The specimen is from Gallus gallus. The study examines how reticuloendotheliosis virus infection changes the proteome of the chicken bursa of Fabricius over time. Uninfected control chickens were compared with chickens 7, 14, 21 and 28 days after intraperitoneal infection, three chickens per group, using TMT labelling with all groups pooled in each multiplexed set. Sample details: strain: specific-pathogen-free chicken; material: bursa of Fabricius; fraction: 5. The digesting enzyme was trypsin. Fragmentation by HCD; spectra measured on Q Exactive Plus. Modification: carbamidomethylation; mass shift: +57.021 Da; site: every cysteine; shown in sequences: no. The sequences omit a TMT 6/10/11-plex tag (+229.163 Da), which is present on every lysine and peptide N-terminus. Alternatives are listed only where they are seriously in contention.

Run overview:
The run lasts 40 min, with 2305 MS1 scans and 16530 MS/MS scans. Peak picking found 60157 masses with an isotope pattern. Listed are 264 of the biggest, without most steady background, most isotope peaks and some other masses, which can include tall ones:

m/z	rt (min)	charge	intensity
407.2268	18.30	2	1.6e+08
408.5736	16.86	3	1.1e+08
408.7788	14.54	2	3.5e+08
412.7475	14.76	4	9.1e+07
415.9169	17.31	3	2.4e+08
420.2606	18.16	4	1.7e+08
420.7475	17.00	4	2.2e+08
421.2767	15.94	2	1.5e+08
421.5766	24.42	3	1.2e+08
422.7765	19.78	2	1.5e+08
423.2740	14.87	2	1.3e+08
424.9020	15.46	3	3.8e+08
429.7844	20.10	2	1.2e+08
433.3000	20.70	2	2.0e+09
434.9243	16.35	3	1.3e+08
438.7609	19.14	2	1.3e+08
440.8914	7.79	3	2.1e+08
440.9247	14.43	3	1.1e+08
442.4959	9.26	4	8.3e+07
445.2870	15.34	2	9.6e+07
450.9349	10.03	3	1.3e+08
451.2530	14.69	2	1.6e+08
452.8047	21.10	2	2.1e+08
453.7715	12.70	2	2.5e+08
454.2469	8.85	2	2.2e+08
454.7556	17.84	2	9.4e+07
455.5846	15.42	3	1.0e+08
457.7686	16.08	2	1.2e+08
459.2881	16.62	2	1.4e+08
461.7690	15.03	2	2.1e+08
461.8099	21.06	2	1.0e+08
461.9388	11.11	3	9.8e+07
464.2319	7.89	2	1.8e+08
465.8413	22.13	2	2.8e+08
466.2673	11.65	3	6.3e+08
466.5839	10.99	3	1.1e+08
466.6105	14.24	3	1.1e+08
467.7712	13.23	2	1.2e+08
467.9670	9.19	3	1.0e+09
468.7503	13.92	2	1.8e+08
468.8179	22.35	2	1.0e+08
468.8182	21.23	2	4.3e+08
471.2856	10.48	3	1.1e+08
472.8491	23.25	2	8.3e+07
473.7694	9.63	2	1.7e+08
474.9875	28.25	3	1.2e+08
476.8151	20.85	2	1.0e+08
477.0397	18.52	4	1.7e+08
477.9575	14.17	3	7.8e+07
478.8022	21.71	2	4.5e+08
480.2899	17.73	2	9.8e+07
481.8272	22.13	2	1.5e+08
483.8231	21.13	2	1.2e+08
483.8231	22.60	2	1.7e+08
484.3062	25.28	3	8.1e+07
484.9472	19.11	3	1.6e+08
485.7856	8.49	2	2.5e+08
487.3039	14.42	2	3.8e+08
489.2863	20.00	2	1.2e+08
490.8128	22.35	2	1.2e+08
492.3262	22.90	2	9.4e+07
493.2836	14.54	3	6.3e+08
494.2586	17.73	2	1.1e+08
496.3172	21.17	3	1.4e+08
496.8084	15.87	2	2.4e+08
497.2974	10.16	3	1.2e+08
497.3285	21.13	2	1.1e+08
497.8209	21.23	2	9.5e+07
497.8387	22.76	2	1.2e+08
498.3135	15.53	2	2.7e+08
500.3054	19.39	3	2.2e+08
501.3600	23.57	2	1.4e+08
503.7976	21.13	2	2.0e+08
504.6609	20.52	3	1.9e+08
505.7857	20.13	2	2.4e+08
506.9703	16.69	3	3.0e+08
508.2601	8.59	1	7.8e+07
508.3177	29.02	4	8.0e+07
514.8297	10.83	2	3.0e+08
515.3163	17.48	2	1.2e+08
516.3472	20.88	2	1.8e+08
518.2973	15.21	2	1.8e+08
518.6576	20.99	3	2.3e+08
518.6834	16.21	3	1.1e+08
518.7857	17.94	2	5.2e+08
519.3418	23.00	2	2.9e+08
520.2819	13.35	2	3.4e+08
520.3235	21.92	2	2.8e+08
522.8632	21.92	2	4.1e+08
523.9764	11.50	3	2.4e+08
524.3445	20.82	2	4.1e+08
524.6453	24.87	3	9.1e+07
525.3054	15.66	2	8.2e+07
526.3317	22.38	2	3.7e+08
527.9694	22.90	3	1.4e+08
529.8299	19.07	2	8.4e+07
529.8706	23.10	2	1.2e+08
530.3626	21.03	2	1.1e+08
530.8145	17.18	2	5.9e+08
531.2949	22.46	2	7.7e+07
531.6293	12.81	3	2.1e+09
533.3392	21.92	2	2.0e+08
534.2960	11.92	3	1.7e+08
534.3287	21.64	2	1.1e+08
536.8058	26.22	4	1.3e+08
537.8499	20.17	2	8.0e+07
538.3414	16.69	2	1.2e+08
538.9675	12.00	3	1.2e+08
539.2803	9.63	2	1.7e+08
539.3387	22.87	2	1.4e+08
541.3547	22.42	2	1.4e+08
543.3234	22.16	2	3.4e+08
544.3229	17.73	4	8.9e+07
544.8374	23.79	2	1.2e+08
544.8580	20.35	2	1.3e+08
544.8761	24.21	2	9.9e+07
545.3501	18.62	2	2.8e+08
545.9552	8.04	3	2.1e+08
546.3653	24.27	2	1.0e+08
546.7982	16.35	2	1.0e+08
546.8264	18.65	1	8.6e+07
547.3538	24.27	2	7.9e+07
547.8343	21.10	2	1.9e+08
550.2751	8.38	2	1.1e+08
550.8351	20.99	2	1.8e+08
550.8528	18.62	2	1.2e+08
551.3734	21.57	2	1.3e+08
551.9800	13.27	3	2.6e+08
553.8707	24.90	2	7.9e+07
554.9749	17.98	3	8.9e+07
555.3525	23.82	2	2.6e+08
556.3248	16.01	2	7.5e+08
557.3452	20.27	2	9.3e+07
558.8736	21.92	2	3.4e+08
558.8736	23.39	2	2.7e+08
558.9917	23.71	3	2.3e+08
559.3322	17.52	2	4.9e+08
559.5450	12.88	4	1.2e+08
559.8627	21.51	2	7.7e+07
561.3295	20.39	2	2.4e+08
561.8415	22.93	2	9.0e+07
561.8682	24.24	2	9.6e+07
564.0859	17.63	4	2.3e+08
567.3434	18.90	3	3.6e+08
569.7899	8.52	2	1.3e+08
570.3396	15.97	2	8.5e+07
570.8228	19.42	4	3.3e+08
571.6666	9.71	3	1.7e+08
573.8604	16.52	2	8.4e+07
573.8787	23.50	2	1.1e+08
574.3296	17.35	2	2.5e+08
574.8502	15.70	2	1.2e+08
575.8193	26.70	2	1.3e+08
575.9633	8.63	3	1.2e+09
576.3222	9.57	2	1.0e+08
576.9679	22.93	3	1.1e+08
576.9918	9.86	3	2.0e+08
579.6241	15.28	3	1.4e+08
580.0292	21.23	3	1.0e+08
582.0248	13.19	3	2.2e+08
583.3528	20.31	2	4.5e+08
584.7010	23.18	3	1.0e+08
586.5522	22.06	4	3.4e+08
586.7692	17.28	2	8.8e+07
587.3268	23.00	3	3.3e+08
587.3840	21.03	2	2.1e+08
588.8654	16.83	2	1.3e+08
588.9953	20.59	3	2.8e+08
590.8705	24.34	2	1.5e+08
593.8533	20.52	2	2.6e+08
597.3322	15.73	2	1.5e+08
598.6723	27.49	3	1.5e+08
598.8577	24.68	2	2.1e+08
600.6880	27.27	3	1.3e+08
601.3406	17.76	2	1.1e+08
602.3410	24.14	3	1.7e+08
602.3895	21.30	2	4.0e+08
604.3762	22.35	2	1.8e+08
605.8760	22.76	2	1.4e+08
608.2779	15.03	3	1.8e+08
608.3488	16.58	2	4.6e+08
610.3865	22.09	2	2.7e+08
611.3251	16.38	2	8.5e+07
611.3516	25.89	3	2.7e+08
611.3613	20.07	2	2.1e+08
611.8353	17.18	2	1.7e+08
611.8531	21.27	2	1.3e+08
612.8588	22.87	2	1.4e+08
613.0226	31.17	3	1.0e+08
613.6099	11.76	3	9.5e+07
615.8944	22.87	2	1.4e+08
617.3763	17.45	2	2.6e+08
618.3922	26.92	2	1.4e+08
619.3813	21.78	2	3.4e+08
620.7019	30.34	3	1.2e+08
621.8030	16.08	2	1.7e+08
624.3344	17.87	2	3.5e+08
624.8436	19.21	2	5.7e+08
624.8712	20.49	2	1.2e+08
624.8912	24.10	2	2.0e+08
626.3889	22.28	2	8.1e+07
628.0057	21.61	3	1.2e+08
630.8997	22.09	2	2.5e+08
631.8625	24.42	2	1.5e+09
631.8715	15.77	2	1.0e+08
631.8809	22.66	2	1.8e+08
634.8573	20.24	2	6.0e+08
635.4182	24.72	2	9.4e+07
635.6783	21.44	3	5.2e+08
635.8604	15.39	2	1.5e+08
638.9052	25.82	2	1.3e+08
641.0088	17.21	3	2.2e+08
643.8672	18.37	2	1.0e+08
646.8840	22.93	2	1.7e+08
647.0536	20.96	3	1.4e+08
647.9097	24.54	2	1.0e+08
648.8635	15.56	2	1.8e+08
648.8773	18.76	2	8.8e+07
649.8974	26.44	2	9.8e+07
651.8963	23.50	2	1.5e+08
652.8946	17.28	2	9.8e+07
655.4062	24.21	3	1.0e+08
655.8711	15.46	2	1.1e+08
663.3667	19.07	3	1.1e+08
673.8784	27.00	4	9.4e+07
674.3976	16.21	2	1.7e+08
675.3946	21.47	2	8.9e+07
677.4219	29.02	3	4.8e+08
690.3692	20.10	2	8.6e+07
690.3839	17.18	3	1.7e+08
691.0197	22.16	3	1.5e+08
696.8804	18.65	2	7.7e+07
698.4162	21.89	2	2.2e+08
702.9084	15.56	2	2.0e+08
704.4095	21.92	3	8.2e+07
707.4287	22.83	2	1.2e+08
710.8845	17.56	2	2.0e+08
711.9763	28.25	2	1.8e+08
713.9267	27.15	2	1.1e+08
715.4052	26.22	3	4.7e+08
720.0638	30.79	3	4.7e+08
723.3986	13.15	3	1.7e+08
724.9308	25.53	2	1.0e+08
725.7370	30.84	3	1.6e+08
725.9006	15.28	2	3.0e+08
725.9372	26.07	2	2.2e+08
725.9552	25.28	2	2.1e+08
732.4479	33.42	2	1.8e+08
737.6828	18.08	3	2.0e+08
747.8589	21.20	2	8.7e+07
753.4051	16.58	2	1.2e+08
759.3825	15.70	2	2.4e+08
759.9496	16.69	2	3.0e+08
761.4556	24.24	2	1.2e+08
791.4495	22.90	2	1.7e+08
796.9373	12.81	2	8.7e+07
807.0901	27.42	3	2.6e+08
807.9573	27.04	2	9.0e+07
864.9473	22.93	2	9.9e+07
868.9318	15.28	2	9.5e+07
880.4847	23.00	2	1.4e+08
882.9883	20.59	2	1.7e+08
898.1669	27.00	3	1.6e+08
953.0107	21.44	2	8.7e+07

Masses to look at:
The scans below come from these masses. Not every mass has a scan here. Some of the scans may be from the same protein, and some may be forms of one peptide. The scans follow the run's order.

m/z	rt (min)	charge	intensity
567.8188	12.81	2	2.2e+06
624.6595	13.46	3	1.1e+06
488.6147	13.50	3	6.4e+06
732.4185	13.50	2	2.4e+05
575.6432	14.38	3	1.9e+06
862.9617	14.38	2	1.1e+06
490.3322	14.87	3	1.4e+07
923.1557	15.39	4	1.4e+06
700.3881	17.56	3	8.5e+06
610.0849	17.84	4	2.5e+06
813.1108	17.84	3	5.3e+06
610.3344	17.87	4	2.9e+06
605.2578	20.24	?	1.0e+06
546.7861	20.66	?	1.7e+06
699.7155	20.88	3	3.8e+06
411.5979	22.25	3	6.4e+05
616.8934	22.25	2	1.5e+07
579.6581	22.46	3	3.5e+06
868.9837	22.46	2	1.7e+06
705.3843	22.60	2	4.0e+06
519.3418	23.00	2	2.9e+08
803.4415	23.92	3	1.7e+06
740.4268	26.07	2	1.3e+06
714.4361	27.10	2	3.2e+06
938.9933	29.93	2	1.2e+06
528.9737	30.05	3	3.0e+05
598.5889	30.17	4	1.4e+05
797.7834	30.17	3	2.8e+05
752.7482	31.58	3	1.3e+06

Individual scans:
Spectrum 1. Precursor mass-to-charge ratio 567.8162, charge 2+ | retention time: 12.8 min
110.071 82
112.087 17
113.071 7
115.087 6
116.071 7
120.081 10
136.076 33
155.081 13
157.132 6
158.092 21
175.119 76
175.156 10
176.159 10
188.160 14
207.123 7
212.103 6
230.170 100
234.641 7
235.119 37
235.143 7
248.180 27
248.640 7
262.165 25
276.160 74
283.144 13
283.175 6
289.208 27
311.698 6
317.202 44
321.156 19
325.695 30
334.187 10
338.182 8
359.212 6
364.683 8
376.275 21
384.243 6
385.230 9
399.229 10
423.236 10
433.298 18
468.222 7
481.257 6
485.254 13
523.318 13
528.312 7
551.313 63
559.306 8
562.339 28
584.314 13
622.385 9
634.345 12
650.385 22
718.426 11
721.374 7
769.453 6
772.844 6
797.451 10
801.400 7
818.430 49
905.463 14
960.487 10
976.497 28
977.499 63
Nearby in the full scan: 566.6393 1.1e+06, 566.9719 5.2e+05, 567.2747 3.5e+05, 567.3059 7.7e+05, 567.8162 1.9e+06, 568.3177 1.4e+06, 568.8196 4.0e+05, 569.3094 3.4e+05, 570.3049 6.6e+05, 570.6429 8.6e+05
Putative peptide: SPHVFYR (confidence 0.99)
Protein: ubiquitinyl hydrolase 1 (USP9, E1BWJ5)
Fragment matches:
175.12 y1
338.18 y2
485.25 y3
584.31 y4
721.37 y5
818.43 y6
317.20 b1
551.31 b3
650.39 b4
325.70 b4(2+)
797.45 b5
399.23 b5(2+)
158.09 y1-17
321.16 y2-17
468.22 y3-17
801.40 y6-17
289.21 a1
523.32 a3
622.39 a4
769.45 a5
559.31 p-17(2+)
207.12 int(PH-28)
235.12 int(PH)
334.19 int(PHV)
481.26 int(PHVF)
110.07 immonium H
112.09 immonium R-17
120.08 immonium F
136.08 immonium Y
230.17 whole tag

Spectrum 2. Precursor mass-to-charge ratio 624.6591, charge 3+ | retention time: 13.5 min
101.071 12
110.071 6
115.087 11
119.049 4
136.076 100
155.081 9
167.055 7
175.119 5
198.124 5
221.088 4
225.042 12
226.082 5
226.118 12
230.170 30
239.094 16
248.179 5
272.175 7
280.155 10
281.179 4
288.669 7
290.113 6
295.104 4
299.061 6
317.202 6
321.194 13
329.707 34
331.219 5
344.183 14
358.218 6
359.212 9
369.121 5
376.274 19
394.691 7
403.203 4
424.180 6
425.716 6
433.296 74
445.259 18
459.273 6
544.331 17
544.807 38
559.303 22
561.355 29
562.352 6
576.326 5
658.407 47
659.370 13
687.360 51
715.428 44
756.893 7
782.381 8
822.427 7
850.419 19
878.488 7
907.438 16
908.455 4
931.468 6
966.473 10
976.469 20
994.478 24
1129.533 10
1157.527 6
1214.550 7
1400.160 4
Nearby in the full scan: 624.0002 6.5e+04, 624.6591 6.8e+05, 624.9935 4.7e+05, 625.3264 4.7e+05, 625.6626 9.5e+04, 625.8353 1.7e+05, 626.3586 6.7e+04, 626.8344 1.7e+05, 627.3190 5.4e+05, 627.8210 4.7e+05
Putative peptide: SQNQYGSYGPQGK (confidence 0.99)
Protein: Interleukin enhancer binding factor 3-like protein (ILF3, I3VQH4)
Fragment matches:
376.27 y1
433.30 y2
561.36 y3
281.18 y3(2+)
658.41 y4
329.71 y4(2+)
715.43 y5
358.22 y5(2+)
878.49 y6
317.20 b1
445.26 b2
559.30 b3
687.36 b4
850.42 b5
907.44 b6
994.48 b7
1157.53 b8
1214.55 b9
544.33 y3-17
321.19 y4-17(2+)
976.47 b7-18
659.37 a4
822.43 a5
155.08 int(GP)
198.12 int(PQ-28)
226.12 int(PQ)
101.07 immonium Q
136.08 immonium Y
230.17 whole tag

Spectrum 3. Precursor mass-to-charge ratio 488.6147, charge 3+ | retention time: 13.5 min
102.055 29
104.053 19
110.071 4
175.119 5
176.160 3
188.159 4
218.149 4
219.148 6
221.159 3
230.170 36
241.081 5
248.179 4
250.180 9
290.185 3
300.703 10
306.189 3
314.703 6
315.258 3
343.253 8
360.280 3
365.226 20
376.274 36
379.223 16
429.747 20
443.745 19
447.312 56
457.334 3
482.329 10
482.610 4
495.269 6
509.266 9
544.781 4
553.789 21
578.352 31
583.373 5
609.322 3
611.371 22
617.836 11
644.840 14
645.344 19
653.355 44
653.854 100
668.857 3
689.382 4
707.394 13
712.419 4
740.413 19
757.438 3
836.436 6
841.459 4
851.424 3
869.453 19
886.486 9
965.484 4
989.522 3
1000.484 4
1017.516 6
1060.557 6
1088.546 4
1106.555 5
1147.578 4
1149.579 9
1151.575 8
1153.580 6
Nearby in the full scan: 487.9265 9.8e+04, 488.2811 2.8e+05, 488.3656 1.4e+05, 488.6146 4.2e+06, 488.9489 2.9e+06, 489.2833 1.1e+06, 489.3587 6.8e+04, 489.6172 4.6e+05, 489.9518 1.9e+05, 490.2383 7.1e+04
Putative peptide: IREEEMAK (confidence 0.99)
Protein: MAP7 domain containing 3 (MAP7D3, A0A8V0YXG0)
Fragment matches:
376.27 y1
447.31 y2
578.35 y3
707.39 y4
836.44 y5
965.48 y6
343.25 b1
250.18 b2(2+)
314.70 b3(2+)
757.44 b4
379.22 b4(2+)
886.49 b5
443.75 b5(2+)
1017.52 b6
509.27 b6(2+)
544.78 b7(2+)
689.38 y4-18
482.33 b2-17
611.37 b3-17
306.19 b3-17(2+)
740.41 b4-17
869.45 b5-17
315.26 a1
989.52 a6
482.61 p-18(3+)
102.06 immonium E
104.05 immonium M
230.17 whole tag

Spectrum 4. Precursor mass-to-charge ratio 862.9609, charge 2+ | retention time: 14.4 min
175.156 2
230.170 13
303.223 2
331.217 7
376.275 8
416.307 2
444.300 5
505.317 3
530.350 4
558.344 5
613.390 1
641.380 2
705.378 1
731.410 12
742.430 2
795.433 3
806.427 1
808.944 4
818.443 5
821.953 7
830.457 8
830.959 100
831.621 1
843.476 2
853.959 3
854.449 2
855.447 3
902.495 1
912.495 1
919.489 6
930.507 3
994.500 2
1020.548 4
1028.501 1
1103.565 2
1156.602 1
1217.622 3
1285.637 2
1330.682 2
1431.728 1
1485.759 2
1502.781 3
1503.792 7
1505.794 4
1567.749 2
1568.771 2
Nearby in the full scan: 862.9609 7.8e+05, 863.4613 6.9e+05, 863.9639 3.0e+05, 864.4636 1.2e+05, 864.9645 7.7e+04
Putative peptide: TLNM[+15.9949]TTSPEEK (confidence 0.99)
Protein: GMP synthase [glutamine-hydrolyzing] (GMPS, F1NAQ8)
Fragment matches:
376.28 y1
505.32 y2
731.41 y4
818.44 y5
919.49 y6
1020.55 y7
331.22 b1
444.30 b2
558.34 b3
705.38 b4
806.43 b5
994.50 b7
1217.62 y9-64
641.38 b4-64
742.43 b5-64
843.48 b6-64
930.51 b7-64
1156.60 b9-64
1285.64 b10-64
303.22 a1
416.31 a2
530.35 a3
830.96 p-64(2+)
853.96 p-18(2+)
854.45 p-17(2+)
230.17 whole tag

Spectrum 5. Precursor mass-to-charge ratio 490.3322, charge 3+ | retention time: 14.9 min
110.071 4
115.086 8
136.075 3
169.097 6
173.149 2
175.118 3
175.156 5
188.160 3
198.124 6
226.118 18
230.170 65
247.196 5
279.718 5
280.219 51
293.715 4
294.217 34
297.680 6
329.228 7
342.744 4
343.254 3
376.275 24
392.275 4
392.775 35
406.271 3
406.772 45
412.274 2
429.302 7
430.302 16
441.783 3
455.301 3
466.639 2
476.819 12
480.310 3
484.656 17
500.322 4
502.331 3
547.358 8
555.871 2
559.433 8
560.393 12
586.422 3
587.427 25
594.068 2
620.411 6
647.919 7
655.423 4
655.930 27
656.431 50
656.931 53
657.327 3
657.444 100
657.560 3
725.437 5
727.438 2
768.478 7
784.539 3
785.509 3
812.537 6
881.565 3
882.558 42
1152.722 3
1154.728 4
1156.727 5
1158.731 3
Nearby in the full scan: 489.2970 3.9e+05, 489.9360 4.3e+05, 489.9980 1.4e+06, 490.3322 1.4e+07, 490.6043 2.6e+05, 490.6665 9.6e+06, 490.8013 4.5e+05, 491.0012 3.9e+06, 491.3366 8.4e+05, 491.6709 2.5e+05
Putative peptide: KPQPALK (confidence 0.98)
Protein: NOP2 nucleolar protein (NOP2, A0A8V0ZNS4)
Fragment matches:
376.28 y1
560.39 y3
657.44 y4
329.23 y4(2+)
785.51 y5
882.56 y6
441.78 y6(2+)
587.43 b1
294.22 b1(2+)
342.74 b2(2+)
812.54 b3
406.77 b3(2+)
455.30 b4(2+)
547.36 b6(2+)
768.48 y5-17
559.43 a1
784.54 a3
484.66 p-17(3+)
169.10 int(PA)
198.12 int(PQ-28)
226.12 int(PQ)
230.17 whole tag

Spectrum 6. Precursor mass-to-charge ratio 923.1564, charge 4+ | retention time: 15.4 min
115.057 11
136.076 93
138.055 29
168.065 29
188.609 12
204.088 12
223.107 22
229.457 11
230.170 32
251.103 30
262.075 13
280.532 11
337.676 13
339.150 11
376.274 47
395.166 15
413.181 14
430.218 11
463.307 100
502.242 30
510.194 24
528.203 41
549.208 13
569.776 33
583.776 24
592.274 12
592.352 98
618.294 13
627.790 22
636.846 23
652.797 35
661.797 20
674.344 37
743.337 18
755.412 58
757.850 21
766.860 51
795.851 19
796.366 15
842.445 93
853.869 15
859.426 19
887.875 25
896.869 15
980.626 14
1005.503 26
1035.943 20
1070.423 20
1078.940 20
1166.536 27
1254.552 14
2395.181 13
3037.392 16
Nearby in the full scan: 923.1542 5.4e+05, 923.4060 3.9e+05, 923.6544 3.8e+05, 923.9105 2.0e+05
Putative peptide: GYSHGQSGYSSYSN[+0.9840]SYNSPGGGGSDYSYESK at M+1 (confidence 0.70); GYSHGQSGYSSYSNSYN[+0.9840]SPGGGGSDYSYESK at M+1 (confidence 0.15)
Protein: Interleukin enhancer binding factor 3-like protein (ILF3, I3VQH4)
Fragment matches (best match):
376.27 y1
463.31 y2
592.35 y3
755.41 y4
842.45 y5
1005.50 y6
766.86 y13(2+)
674.34 b4
337.68 b4(2+)
859.43 b6
430.22 b6(2+)
502.24 b8(2+)
1166.54 b9
583.78 b9(2+)
795.85 b13(2+)
896.87 b15(2+)
1078.94 b18(2+)
652.80 y10-17(2+)
757.85 y13-18(2+)
618.29 b10-18(2+)
661.80 b11-18(2+)
743.34 b12-18(2+)
887.88 b15-18(2+)
1070.42 b18-17(2+)
223.11 int(YS-28)
251.10 int(YS)
136.08 immonium Y
230.17 whole tag

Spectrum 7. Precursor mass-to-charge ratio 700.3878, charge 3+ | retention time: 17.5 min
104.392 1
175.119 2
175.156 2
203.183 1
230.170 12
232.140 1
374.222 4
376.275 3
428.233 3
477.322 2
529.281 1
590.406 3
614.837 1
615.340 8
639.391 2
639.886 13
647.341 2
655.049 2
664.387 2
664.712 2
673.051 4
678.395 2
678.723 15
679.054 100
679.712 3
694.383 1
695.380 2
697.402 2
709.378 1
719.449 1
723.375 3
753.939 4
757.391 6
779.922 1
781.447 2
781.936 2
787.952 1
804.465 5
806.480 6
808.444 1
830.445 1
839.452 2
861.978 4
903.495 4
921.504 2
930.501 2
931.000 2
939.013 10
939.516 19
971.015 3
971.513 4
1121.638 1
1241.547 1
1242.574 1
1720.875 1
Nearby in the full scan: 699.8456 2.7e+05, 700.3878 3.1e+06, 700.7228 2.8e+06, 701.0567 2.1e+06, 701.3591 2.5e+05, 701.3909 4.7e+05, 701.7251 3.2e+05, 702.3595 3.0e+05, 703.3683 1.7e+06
Putative peptide: M[+15.9949]DTIDKDSELTK (confidence 0.99)
Protein: ubiquitinyl hydrolase 1 (USP9, E1BWJ5)
Fragment matches:
376.28 y1
477.32 y2
590.41 y3
719.45 y4
806.48 y5
921.50 y6
639.89 y7(2+)
697.40 y8(2+)
753.94 y9(2+)
804.47 y10(2+)
861.98 y11(2+)
647.34 b7(2+)
903.50 y6-18
428.23 b2-64
529.28 b3-64
757.39 b5-64
679.05 p-64(3+)
694.38 p-18(3+)
230.17 whole tag

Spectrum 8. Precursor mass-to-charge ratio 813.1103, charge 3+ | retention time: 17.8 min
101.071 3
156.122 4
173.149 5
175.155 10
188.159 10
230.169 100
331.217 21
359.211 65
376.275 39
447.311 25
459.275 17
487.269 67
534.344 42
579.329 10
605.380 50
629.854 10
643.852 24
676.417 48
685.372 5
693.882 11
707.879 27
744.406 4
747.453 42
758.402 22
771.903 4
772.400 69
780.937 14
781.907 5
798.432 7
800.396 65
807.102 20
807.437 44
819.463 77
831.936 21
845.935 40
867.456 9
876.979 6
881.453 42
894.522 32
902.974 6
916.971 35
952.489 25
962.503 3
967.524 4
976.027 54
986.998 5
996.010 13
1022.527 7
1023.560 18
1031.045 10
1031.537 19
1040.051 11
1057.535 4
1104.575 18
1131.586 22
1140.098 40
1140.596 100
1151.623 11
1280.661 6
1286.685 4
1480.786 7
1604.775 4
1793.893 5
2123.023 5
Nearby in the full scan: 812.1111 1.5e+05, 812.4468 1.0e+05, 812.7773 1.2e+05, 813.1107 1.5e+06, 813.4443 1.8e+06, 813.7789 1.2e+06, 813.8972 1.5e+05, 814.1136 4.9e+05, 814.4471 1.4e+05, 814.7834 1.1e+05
Putative peptide: EQPTDKEQEFAAASAK (confidence 0.99)
Protein: Erythrocyte membrane protein band 4.1 like 3 (EPB41L3, A0A8V0XC14)
Fragment matches:
376.28 y1
447.31 y2
534.34 y3
605.38 y4
676.42 y5
747.45 y6
894.52 y7
1023.56 y8
1151.62 y9
1280.66 y10
819.46 y11(2+)
876.98 y12(2+)
976.03 y14(2+)
1040.05 y15(2+)
359.21 b1
487.27 b2
685.37 b4
800.40 b5
579.33 b6(2+)
1286.69 b7
643.85 b7(2+)
707.88 b8(2+)
772.40 b9(2+)
845.94 b10(2+)
881.45 b11(2+)
916.97 b12(2+)
952.49 b13(2+)
996.01 b14(2+)
1031.05 y15-18(2+)
987.00 b14-18(2+)
1022.53 b15-18(2+)
331.22 a1
459.28 a2
807.10 p-18(3+)
807.44 p-17(3+)
744.41 int(KEQE)
101.07 immonium Q
230.17 whole tag
1031.54 y15-18(2+)+i

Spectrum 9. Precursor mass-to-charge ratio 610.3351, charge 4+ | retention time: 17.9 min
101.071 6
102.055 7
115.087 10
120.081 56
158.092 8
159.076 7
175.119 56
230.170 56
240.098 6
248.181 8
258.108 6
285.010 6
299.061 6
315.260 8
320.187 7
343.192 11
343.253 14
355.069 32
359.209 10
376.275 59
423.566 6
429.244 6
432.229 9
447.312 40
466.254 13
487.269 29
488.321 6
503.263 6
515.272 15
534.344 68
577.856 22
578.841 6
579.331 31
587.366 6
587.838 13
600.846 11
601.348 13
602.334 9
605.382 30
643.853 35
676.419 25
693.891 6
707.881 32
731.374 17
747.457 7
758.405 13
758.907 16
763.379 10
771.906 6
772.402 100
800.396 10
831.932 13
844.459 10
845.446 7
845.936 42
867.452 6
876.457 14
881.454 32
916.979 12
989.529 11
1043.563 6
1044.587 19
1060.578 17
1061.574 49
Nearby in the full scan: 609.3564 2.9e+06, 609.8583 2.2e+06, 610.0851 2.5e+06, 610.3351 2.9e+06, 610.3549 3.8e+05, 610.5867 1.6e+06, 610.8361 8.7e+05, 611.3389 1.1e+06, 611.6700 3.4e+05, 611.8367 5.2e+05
Putative peptide: EQPTDKEQEFAAASAK at M+1 (confidence 0.99)
Protein: Erythrocyte membrane protein band 4.1 like 3 (EPB41L3, A0A8V0XC14)
Fragment matches:
376.28 y1
447.31 y2
534.34 y3
605.38 y4
676.42 y5
747.46 y6
359.21 b1
487.27 b2
800.40 b5
579.33 b6(2+)
643.85 b7(2+)
707.88 b8(2+)
772.40 b9(2+)
845.94 b10(2+)
881.45 b11(2+)
916.98 b12(2+)
587.37 y4-18
159.08 int(AS)
240.10 int(EQ-18)
258.11 int(EQ)
602.33 int(DKE)
101.07 immonium Q
102.06 immonium E
120.08 immonium F
230.17 whole tag

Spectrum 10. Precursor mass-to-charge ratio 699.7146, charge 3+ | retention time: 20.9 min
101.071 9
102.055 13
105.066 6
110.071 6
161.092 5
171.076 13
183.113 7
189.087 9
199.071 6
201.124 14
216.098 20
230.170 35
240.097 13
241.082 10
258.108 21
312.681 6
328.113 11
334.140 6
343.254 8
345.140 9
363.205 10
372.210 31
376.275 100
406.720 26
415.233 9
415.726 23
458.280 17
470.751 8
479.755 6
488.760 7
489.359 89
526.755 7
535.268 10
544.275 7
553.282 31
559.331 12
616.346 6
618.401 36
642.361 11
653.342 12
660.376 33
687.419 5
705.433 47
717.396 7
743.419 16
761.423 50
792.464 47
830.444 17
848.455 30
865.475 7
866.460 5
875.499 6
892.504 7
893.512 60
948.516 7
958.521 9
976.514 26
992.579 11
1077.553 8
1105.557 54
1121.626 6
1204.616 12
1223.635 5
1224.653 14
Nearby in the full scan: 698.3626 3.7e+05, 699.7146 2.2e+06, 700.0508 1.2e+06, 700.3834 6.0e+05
Putative peptide: IDTTTSQEVTSSELK (confidence 0.99)
Protein: Erythrocyte membrane protein band 4.1 like 3 (EPB41L3, A0A8V0XC14)
Fragment matches:
376.28 y1
489.36 y2
618.40 y3
705.43 y4
792.46 y5
893.51 y6
992.58 y7
1121.63 y8
343.25 b1
458.28 b2
559.33 b3
660.38 b4
761.42 b5
848.46 b6
976.51 b7
1105.56 b8
1204.62 b9
687.42 y4-18
875.50 y6-18
642.36 b4-18
743.42 b5-18
830.44 b6-18
948.52 a7
161.09 int(TS-28)
171.08 int(TS-18)
183.11 int(VT-18)
189.09 int(TS)
201.12 int(VT)
216.10 int(SQ)
240.10 int(QE-18)
258.11 int(QE)
345.14 int(SQE)
101.07 immonium Q
102.06 immonium E
230.17 whole tag

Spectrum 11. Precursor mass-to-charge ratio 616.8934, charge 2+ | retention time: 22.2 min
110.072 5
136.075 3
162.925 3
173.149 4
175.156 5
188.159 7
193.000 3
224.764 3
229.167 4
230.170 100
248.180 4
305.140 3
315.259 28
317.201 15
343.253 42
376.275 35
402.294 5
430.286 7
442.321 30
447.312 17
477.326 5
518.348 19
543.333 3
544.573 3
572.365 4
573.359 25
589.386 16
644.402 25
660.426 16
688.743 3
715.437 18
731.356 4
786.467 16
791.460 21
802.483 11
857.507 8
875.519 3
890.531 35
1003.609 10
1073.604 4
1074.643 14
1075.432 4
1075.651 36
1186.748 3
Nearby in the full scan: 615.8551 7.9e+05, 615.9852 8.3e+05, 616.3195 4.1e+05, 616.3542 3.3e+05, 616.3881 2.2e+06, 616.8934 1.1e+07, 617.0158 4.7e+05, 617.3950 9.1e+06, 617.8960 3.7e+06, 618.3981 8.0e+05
Putative peptide: IVMAAAAK (confidence 0.99)
Protein: Aldehyde dehydrogenase (ALDH3A2, A0A8V1AKL9)
Fragment matches:
376.28 y1
447.31 y2
518.35 y3
589.39 y4
660.43 y5
791.46 y6
890.53 y7
343.25 b1
442.32 b2
573.36 b3
644.40 b4
715.44 b5
786.47 b6
857.51 b7
430.29 y2-17
572.37 y4-17
315.26 a1
230.17 whole tag

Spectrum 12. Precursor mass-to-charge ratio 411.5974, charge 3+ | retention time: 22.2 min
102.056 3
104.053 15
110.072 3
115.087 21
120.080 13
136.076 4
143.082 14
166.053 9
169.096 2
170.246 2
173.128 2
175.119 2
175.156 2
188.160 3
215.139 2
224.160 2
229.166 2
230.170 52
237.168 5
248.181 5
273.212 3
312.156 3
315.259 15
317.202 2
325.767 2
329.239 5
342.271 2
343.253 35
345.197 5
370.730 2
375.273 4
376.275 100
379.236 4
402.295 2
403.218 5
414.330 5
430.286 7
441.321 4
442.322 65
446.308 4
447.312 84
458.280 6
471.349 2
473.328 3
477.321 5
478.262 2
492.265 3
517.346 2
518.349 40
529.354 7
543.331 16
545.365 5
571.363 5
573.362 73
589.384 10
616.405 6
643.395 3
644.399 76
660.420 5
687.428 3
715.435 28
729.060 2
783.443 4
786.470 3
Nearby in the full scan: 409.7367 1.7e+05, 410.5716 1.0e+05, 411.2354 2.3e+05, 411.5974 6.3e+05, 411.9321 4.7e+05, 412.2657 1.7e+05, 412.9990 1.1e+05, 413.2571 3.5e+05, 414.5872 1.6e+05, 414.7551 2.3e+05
The same neutral mass as scan 11, at another charge and at about the same time. Shared peaks include that scan's b4, b5, b6, y1, y2, y3, y4 and y5.
Putative peptide: IVMAAAAK (confidence 0.99)
Protein: Aldehyde dehydrogenase (ALDH3A2, A0A8V1AKL9)
Fragment matches:
376.28 y1
447.31 y2
224.16 y2(2+)
518.35 y3
589.38 y4
660.42 y5
343.25 b1
442.32 b2
573.36 b3
644.40 b4
715.44 b5
786.47 b6
430.29 y2-17
643.40 y5-17
315.26 a1
414.33 a2
545.37 a3
616.41 a4
115.09 int(AA-28)
143.08 int(AA)
104.05 immonium M
230.17 whole tag

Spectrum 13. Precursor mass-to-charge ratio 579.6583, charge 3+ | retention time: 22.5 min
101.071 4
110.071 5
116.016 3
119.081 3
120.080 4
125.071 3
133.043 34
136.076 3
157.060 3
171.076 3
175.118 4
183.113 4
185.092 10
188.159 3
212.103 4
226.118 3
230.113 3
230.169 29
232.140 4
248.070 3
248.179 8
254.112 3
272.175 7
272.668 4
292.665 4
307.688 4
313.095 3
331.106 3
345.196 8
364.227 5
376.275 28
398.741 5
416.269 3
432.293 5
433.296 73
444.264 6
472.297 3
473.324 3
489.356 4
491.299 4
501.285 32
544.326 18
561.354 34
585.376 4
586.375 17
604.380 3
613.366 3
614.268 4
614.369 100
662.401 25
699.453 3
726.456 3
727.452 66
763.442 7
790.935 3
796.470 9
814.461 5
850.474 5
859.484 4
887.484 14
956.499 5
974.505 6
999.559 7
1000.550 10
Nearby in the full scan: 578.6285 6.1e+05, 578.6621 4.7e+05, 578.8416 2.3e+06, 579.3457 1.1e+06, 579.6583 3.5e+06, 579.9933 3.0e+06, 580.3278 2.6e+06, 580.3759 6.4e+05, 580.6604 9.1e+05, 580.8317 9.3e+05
Putative peptide: DVGLLCSTTQGK (confidence 0.99)
Protein: Alpha-mannosidase (MAN2A1, A0A8V0Y7C8)
Fragment matches:
376.28 y1
433.30 y2
561.35 y3
662.40 y4
763.44 y5
850.47 y6
345.20 b1
444.26 b2
501.29 b3
614.37 b4
727.45 b5
887.48 b6
544.33 y3-17
272.67 y3-17(2+)
956.50 b7-18
416.27 a2
586.38 a4
699.45 a5
859.48 a6
212.10 int(TQ-18)
230.11 int(TQ)
248.07 int(CS)
101.07 immonium Q
133.04 immonium C(cam)
230.17 whole tag

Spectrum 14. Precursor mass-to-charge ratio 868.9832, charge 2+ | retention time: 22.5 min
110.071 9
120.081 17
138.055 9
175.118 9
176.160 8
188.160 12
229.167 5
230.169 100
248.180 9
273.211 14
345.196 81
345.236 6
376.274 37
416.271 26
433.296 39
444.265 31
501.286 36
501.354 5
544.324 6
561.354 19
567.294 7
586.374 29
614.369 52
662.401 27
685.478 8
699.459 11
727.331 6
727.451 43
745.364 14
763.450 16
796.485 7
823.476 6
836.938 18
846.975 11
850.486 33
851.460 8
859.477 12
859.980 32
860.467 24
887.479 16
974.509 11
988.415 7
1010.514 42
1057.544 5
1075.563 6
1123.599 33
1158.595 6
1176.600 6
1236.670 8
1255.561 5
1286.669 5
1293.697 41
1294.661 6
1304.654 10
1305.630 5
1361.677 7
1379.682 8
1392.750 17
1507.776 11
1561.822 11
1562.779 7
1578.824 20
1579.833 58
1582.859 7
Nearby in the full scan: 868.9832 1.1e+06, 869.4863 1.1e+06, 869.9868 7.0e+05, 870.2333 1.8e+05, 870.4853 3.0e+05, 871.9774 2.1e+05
The same neutral mass as scan 13, at another charge and at about the same time. Recurring here: scan 13's b5, b6, y1, y2, y3, y4, y5 and y6.
Putative peptide: DVGLLCSTTQGK (confidence 0.99)
Protein: Alpha-mannosidase (MAN2A1, A0A8V0Y7C8)
Fragment matches:
376.27 y1
433.30 y2
561.35 y3
662.40 y4
763.45 y5
850.49 y6
1010.51 y7
1123.60 y8
1236.67 y9
1293.70 y10
345.20 b1
444.27 b2
501.29 b3
614.37 b4
727.45 b5
887.48 b6
974.51 b7
1075.56 b8
1176.60 b9
1304.65 b10
1361.68 b11
544.32 y3-17
1057.54 b8-18
1158.60 b9-18
1286.67 b10-18
416.27 a2
586.37 a4
699.46 a5
859.98 p-18(2+)
860.47 p-17(2+)
230.17 whole tag

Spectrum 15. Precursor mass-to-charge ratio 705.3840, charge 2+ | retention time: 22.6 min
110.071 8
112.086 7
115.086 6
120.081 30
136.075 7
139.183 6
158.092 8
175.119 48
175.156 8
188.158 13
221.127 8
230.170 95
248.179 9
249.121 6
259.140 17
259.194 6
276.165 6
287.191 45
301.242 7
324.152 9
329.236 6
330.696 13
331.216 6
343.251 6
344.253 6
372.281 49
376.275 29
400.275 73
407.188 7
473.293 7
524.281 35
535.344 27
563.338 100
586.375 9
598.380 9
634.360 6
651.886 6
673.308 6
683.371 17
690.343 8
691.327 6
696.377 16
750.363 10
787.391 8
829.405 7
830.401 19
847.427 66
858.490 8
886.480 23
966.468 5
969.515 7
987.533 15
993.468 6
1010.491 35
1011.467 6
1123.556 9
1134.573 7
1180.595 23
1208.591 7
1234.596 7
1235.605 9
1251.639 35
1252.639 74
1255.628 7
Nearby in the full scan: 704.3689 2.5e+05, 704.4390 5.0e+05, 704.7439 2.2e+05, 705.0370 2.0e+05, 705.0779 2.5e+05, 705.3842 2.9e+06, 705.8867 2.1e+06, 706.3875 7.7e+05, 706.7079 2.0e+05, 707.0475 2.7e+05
Putative peptide: GIYPPETFTR (confidence 0.99)
Protein: Mitotic spindle assembly checkpoint protein MAD2A (MAD2L1, A0A1L1RLV7)
Fragment matches:
175.12 y1
276.17 y2
524.28 y4
847.43 y7
1010.49 y8
287.19 b1
400.28 b2
563.34 b3
886.48 b6
987.53 b7
158.09 y1-17
259.14 y2-17
830.40 y7-17
993.47 y8-17
969.52 b7-18
259.19 a1
372.28 a2
535.34 a3
858.49 a6
696.38 p-18(2+)
221.13 int(TF-28)
249.12 int(TF)
324.15 int(PPE)
112.09 immonium R-17
120.08 immonium F
136.08 immonium Y
230.17 whole tag

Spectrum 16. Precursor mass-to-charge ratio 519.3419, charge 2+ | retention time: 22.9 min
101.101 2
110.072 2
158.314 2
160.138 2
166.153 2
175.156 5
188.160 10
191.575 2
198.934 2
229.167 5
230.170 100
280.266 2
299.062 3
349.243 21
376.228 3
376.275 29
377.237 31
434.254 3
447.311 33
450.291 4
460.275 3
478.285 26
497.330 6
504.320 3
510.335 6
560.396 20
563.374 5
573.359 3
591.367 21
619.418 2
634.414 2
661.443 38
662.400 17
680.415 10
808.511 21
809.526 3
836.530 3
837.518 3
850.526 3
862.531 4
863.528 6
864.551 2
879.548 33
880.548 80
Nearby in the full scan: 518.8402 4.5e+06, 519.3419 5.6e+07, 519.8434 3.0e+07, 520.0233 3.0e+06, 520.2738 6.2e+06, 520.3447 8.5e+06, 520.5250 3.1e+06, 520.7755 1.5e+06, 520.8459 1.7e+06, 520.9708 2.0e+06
Putative peptide: unknown

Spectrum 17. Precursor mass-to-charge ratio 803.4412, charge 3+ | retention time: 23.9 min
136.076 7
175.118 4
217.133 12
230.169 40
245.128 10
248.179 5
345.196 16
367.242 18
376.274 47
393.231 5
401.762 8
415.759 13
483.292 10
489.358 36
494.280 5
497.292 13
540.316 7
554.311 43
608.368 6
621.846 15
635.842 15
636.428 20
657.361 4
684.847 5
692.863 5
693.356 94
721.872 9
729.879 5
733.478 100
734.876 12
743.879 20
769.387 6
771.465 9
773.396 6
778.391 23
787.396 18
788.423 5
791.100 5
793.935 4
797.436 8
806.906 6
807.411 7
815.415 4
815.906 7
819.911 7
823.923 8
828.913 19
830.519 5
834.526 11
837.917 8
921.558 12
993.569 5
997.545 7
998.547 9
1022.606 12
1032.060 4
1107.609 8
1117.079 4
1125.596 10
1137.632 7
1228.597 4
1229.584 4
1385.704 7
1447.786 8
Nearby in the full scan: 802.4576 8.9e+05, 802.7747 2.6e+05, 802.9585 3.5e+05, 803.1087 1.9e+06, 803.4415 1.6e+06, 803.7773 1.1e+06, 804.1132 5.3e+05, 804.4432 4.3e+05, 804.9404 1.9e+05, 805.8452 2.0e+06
Putative peptide: DKGAYNYDTSTPFLK at M+1 (confidence 0.99)
Protein: Alpha-mannosidase (MAN2A1, A0A8V0Y7C8)
Fragment matches:
376.27 y1
489.36 y2
636.43 y3
733.48 y4
367.24 y4(2+)
834.53 y5
921.56 y6
1022.61 y7
1137.63 y8
1032.06 y14(2+)
345.20 b1
415.76 b4(2+)
993.57 b5
497.29 b5(2+)
1107.61 b6
554.31 b6(2+)
635.84 b7(2+)
1385.70 b8
693.36 b8(2+)
743.88 b9(2+)
787.40 b10(2+)
837.92 b11(2+)
684.85 b8-17(2+)
734.88 b9-18(2+)
778.39 b10-18(2+)
828.91 b11-18(2+)
797.44 p-17(3+)
217.13 int(PF-28)
245.13 int(PF)
136.08 immonium Y
230.17 whole tag

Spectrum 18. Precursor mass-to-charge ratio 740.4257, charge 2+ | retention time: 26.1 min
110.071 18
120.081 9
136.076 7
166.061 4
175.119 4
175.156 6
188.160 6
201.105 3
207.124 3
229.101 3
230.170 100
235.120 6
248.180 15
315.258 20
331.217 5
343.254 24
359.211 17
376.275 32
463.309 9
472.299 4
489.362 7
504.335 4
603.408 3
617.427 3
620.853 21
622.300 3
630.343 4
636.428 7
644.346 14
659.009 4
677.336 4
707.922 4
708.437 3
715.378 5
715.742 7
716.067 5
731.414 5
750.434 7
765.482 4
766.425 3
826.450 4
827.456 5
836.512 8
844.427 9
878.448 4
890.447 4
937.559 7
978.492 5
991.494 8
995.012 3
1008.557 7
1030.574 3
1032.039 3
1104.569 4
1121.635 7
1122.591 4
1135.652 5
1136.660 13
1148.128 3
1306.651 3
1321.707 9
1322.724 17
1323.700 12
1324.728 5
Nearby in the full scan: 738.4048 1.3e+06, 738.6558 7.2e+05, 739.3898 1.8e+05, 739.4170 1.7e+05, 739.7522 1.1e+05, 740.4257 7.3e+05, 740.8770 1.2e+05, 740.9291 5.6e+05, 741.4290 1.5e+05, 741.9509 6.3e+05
Putative peptide: EIGDAEFLK (confidence 0.99)
Protein: Toll-like receptor 7 (TLR7, A0A1L4FMJ6)
Fragment matches:
376.28 y1
489.36 y2
636.43 y3
765.48 y4
836.51 y5
1008.56 y7
1121.64 y8
359.21 b1
472.30 b2
644.35 b4
715.38 b5
844.43 b6
991.49 b7
1104.57 b8
331.22 a1
731.41 p-18(2+)
120.08 immonium F
230.17 whole tag

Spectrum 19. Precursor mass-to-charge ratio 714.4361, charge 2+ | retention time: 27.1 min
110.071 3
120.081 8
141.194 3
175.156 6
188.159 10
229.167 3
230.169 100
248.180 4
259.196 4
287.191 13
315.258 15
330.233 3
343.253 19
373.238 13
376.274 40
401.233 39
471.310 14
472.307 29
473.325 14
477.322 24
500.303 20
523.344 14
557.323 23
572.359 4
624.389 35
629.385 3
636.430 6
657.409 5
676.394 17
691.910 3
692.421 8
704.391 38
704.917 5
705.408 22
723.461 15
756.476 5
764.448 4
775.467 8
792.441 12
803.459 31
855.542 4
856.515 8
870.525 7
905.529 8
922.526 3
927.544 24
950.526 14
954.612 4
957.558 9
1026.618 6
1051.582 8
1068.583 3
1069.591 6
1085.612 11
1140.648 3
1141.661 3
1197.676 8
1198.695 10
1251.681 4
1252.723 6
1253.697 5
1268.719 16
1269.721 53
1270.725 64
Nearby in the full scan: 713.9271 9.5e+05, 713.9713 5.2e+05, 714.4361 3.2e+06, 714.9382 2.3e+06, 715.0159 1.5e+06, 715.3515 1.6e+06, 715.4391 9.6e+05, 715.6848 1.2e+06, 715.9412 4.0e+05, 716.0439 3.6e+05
Putative peptide: IQTGYIFK (confidence 0.99)
Protein: Regulator of microtubule dynamics protein 3 (RMDN3, A0A8V0ZZC4)
Fragment matches:
376.27 y1
523.34 y2
636.43 y3
856.52 y5
957.56 y6
1085.61 y7
343.25 b1
471.31 b2
572.36 b3
629.39 b4
792.44 b5
905.53 b6
1068.58 y7-17
315.26 a1
764.45 a5
120.08 immonium F
230.17 whole tag

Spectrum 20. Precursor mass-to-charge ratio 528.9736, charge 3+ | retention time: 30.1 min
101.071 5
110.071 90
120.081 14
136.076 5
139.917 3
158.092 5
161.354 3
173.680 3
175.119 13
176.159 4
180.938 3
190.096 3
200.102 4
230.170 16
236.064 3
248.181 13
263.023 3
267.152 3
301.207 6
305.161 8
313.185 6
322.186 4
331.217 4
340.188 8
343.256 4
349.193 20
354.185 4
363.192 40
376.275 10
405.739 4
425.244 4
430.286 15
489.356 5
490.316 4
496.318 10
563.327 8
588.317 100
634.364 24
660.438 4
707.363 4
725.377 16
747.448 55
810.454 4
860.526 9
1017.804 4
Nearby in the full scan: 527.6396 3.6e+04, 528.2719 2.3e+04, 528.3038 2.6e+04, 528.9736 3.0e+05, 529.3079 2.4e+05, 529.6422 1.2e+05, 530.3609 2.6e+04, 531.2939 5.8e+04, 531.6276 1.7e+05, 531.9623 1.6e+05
Putative peptide: ATADHILAQLFR (confidence 0.99)
Protein: Cupin type-1 domain-containing protein (CUPIN1B, A0A8V0Y803)
Fragment matches:
175.12 y1
322.19 y2
563.33 y4
634.36 y5
747.45 y6
860.53 y7
301.21 b1
588.32 b4
725.38 b5
363.19 b5(2+)
158.09 y1-17
305.16 y2-17
707.36 b5-18
354.19 b5-18(2+)
200.10 int(AQ)
313.19 int(LAQ)
101.07 immonium Q
110.07 immonium H
120.08 immonium F
230.17 whole tag

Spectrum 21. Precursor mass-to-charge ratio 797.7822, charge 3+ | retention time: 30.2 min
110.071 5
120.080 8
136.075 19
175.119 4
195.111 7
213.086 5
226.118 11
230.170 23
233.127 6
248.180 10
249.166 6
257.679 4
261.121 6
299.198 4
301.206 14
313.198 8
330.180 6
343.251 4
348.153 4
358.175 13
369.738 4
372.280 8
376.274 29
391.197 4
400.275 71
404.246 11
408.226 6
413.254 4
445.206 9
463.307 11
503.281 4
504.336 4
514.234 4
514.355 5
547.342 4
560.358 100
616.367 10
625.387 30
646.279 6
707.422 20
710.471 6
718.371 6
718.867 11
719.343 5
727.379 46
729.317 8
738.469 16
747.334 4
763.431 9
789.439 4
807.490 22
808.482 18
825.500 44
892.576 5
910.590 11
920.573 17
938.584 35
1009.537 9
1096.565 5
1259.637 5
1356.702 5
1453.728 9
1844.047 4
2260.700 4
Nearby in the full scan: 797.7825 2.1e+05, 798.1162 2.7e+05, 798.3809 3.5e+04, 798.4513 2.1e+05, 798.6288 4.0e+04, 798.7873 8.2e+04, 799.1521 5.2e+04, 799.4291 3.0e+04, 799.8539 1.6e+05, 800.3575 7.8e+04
Putative peptide: AVPQISLPPYSSNTFPSK (confidence 0.99)
Protein: Lymphocyte cytosolic protein 2 (LCP2, A0A8V0YA21)
Fragment matches:
376.27 y1
463.31 y2
560.36 y3
707.42 y4
808.48 y5
1009.54 y7
1096.57 y8
1259.64 y9
1356.70 y10
1453.73 y11
727.38 y11(2+)
301.21 b1
400.28 b2
625.39 b4
738.47 b5
825.50 b6
938.58 b7
718.37 y11-18(2+)
718.87 y11-17(2+)
807.49 b6-18
920.57 b7-18
372.28 a2
710.47 a5
910.59 a7
195.11 int(PP)
226.12 int(PQ)
233.13 int(PY-28)
261.12 int(PY)
348.15 int(PYS)
358.18 int(PPY)
445.21 int(PPYS)
646.28 int(PPYSSN)
120.08 immonium F
136.08 immonium Y
230.17 whole tag

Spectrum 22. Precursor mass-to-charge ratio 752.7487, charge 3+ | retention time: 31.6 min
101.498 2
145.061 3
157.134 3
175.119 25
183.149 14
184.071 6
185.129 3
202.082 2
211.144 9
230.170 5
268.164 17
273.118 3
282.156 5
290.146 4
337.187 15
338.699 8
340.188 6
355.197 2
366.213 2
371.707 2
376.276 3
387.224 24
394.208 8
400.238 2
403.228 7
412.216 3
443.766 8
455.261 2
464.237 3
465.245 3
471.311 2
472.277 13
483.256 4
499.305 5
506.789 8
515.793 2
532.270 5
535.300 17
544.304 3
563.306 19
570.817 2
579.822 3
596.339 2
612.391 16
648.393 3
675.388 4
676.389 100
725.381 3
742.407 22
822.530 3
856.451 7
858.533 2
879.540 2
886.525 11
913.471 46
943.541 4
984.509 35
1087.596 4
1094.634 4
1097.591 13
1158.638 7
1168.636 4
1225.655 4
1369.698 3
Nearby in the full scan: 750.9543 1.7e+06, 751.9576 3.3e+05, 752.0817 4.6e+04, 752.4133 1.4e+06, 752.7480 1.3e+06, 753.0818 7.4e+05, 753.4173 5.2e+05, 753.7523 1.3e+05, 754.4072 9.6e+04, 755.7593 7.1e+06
Putative peptide: M[+15.9949]SVLPLGSGALAGNPLEIDR at M+1 (confidence 0.99)
Protein: Argininosuccinate lyase (ASL2, P05083)
Fragment matches:
175.12 y1
290.15 y2
403.23 y3
532.27 y4
742.41 y6
371.71 y6(2+)
856.45 y7
913.47 y8
984.51 y9
1097.59 y10
1168.64 y11
1225.66 y12
1369.70 y14
464.24 b2
563.31 b3
676.39 b4
886.53 b6
943.54 b7
1087.60 b9
1158.64 b10
273.12 y2-17
725.38 y6-17
400.24 b2-64
499.31 b3-64
612.39 b4-64
822.53 b6-64
1094.63 b10-64
648.39 a4
858.53 a6
145.06 int(GS)
157.13 int(AL-28)
183.15 int(LP-28)
184.07 int(GSG-18)
185.13 int(AL)
202.08 int(GSG)
211.14 int(LP)
268.16 int(PLG)
340.19 int(PLE)
355.20 int(PLGS)
412.22 int(PLGSG)
483.26 int(PLGSGA)
230.17 whole tag

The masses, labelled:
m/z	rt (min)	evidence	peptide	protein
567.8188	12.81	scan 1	SPHVFYR	USP9
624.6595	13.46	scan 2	SQNQYGSYGPQGK	ILF3
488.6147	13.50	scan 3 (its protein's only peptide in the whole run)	IREEEMAK	MAP7D3 (rests on one peptide)
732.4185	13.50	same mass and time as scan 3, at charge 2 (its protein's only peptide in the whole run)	IREEEMAK	MAP7D3 (rests on one peptide)
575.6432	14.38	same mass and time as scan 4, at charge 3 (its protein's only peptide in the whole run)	TLNM[+15.9949]TTSPEEK	GMPS (rests on one peptide)
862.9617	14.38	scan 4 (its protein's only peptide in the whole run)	TLNM[+15.9949]TTSPEEK	GMPS (rests on one peptide)
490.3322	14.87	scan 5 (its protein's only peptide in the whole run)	KPQPALK	NOP2 (rests on one peptide)
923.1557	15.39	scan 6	GYSHGQSGYSSYSN[+0.9840]SYNSPGGGGSDYSYESK at M+1 (uncertain)	ILF3
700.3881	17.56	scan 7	M[+15.9949]DTIDKDSELTK	USP9
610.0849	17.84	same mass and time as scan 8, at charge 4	EQPTDKEQEFAAASAK	EPB41L3
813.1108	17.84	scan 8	EQPTDKEQEFAAASAK	EPB41L3
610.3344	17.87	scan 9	EQPTDKEQEFAAASAK at M+1	EPB41L3
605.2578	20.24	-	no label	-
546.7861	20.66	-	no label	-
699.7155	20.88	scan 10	IDTTTSQEVTSSELK	EPB41L3
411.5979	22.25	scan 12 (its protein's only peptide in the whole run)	IVMAAAAK	ALDH3A2 (rests on one peptide)
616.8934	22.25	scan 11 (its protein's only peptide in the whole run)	IVMAAAAK	ALDH3A2 (rests on one peptide)
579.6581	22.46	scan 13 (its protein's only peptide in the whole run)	DVGLLCSTTQGK	MAN2A1 (rests on one peptide)
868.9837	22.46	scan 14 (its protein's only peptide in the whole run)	DVGLLCSTTQGK	MAN2A1 (rests on one peptide)
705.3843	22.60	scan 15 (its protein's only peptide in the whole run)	GIYPPETFTR	MAD2L1 (rests on one peptide)
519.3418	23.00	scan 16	no label	-
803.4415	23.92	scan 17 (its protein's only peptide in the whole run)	DKGAYNYDTSTPFLK at M+1	MAN2A1 (rests on one peptide)
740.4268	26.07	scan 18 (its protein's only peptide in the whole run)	EIGDAEFLK	TLR7 (rests on one peptide)
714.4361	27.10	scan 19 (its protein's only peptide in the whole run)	IQTGYIFK	RMDN3 (rests on one peptide)
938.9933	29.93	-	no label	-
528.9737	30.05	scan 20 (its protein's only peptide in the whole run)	ATADHILAQLFR	CUPIN1B (rests on one peptide)
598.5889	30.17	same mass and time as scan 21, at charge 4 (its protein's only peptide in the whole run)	AVPQISLPPYSSNTFPSK	LCP2 (rests on one peptide)
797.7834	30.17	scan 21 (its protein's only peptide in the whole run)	AVPQISLPPYSSNTFPSK	LCP2 (rests on one peptide)
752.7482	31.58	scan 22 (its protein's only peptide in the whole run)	M[+15.9949]SVLPLGSGALAGNPLEIDR at M+1	ASL2 (rests on one peptide)

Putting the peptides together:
- Scans 1 and 7: 2 peptides of ubiquitinyl hydrolase 1 (USP9, E1BWJ5). These scans cover residues 593-599 and 1955-1966 of its 2552 residues.
- Scans 2 and 6: 2 peptides of Interleukin enhancer binding factor 3-like protein (ILF3, I3VQH4). These scans cover residues 763-775 and 778-808 of its 893 residues.
- Scans 8, 9 and 10: 2 peptides of Erythrocyte membrane protein band 4.1 like 3 (EPB41L3, A0A8V0XC14). These scans cover residues 66-81 and 948-962 of its 1212 residues.
- Scans 13, 14 and 17: 2 peptides of Alpha-mannosidase (MAN2A1, A0A8V0Y7C8). These scans cover residues 613-627 and 1092-1103 of its 1153 residues.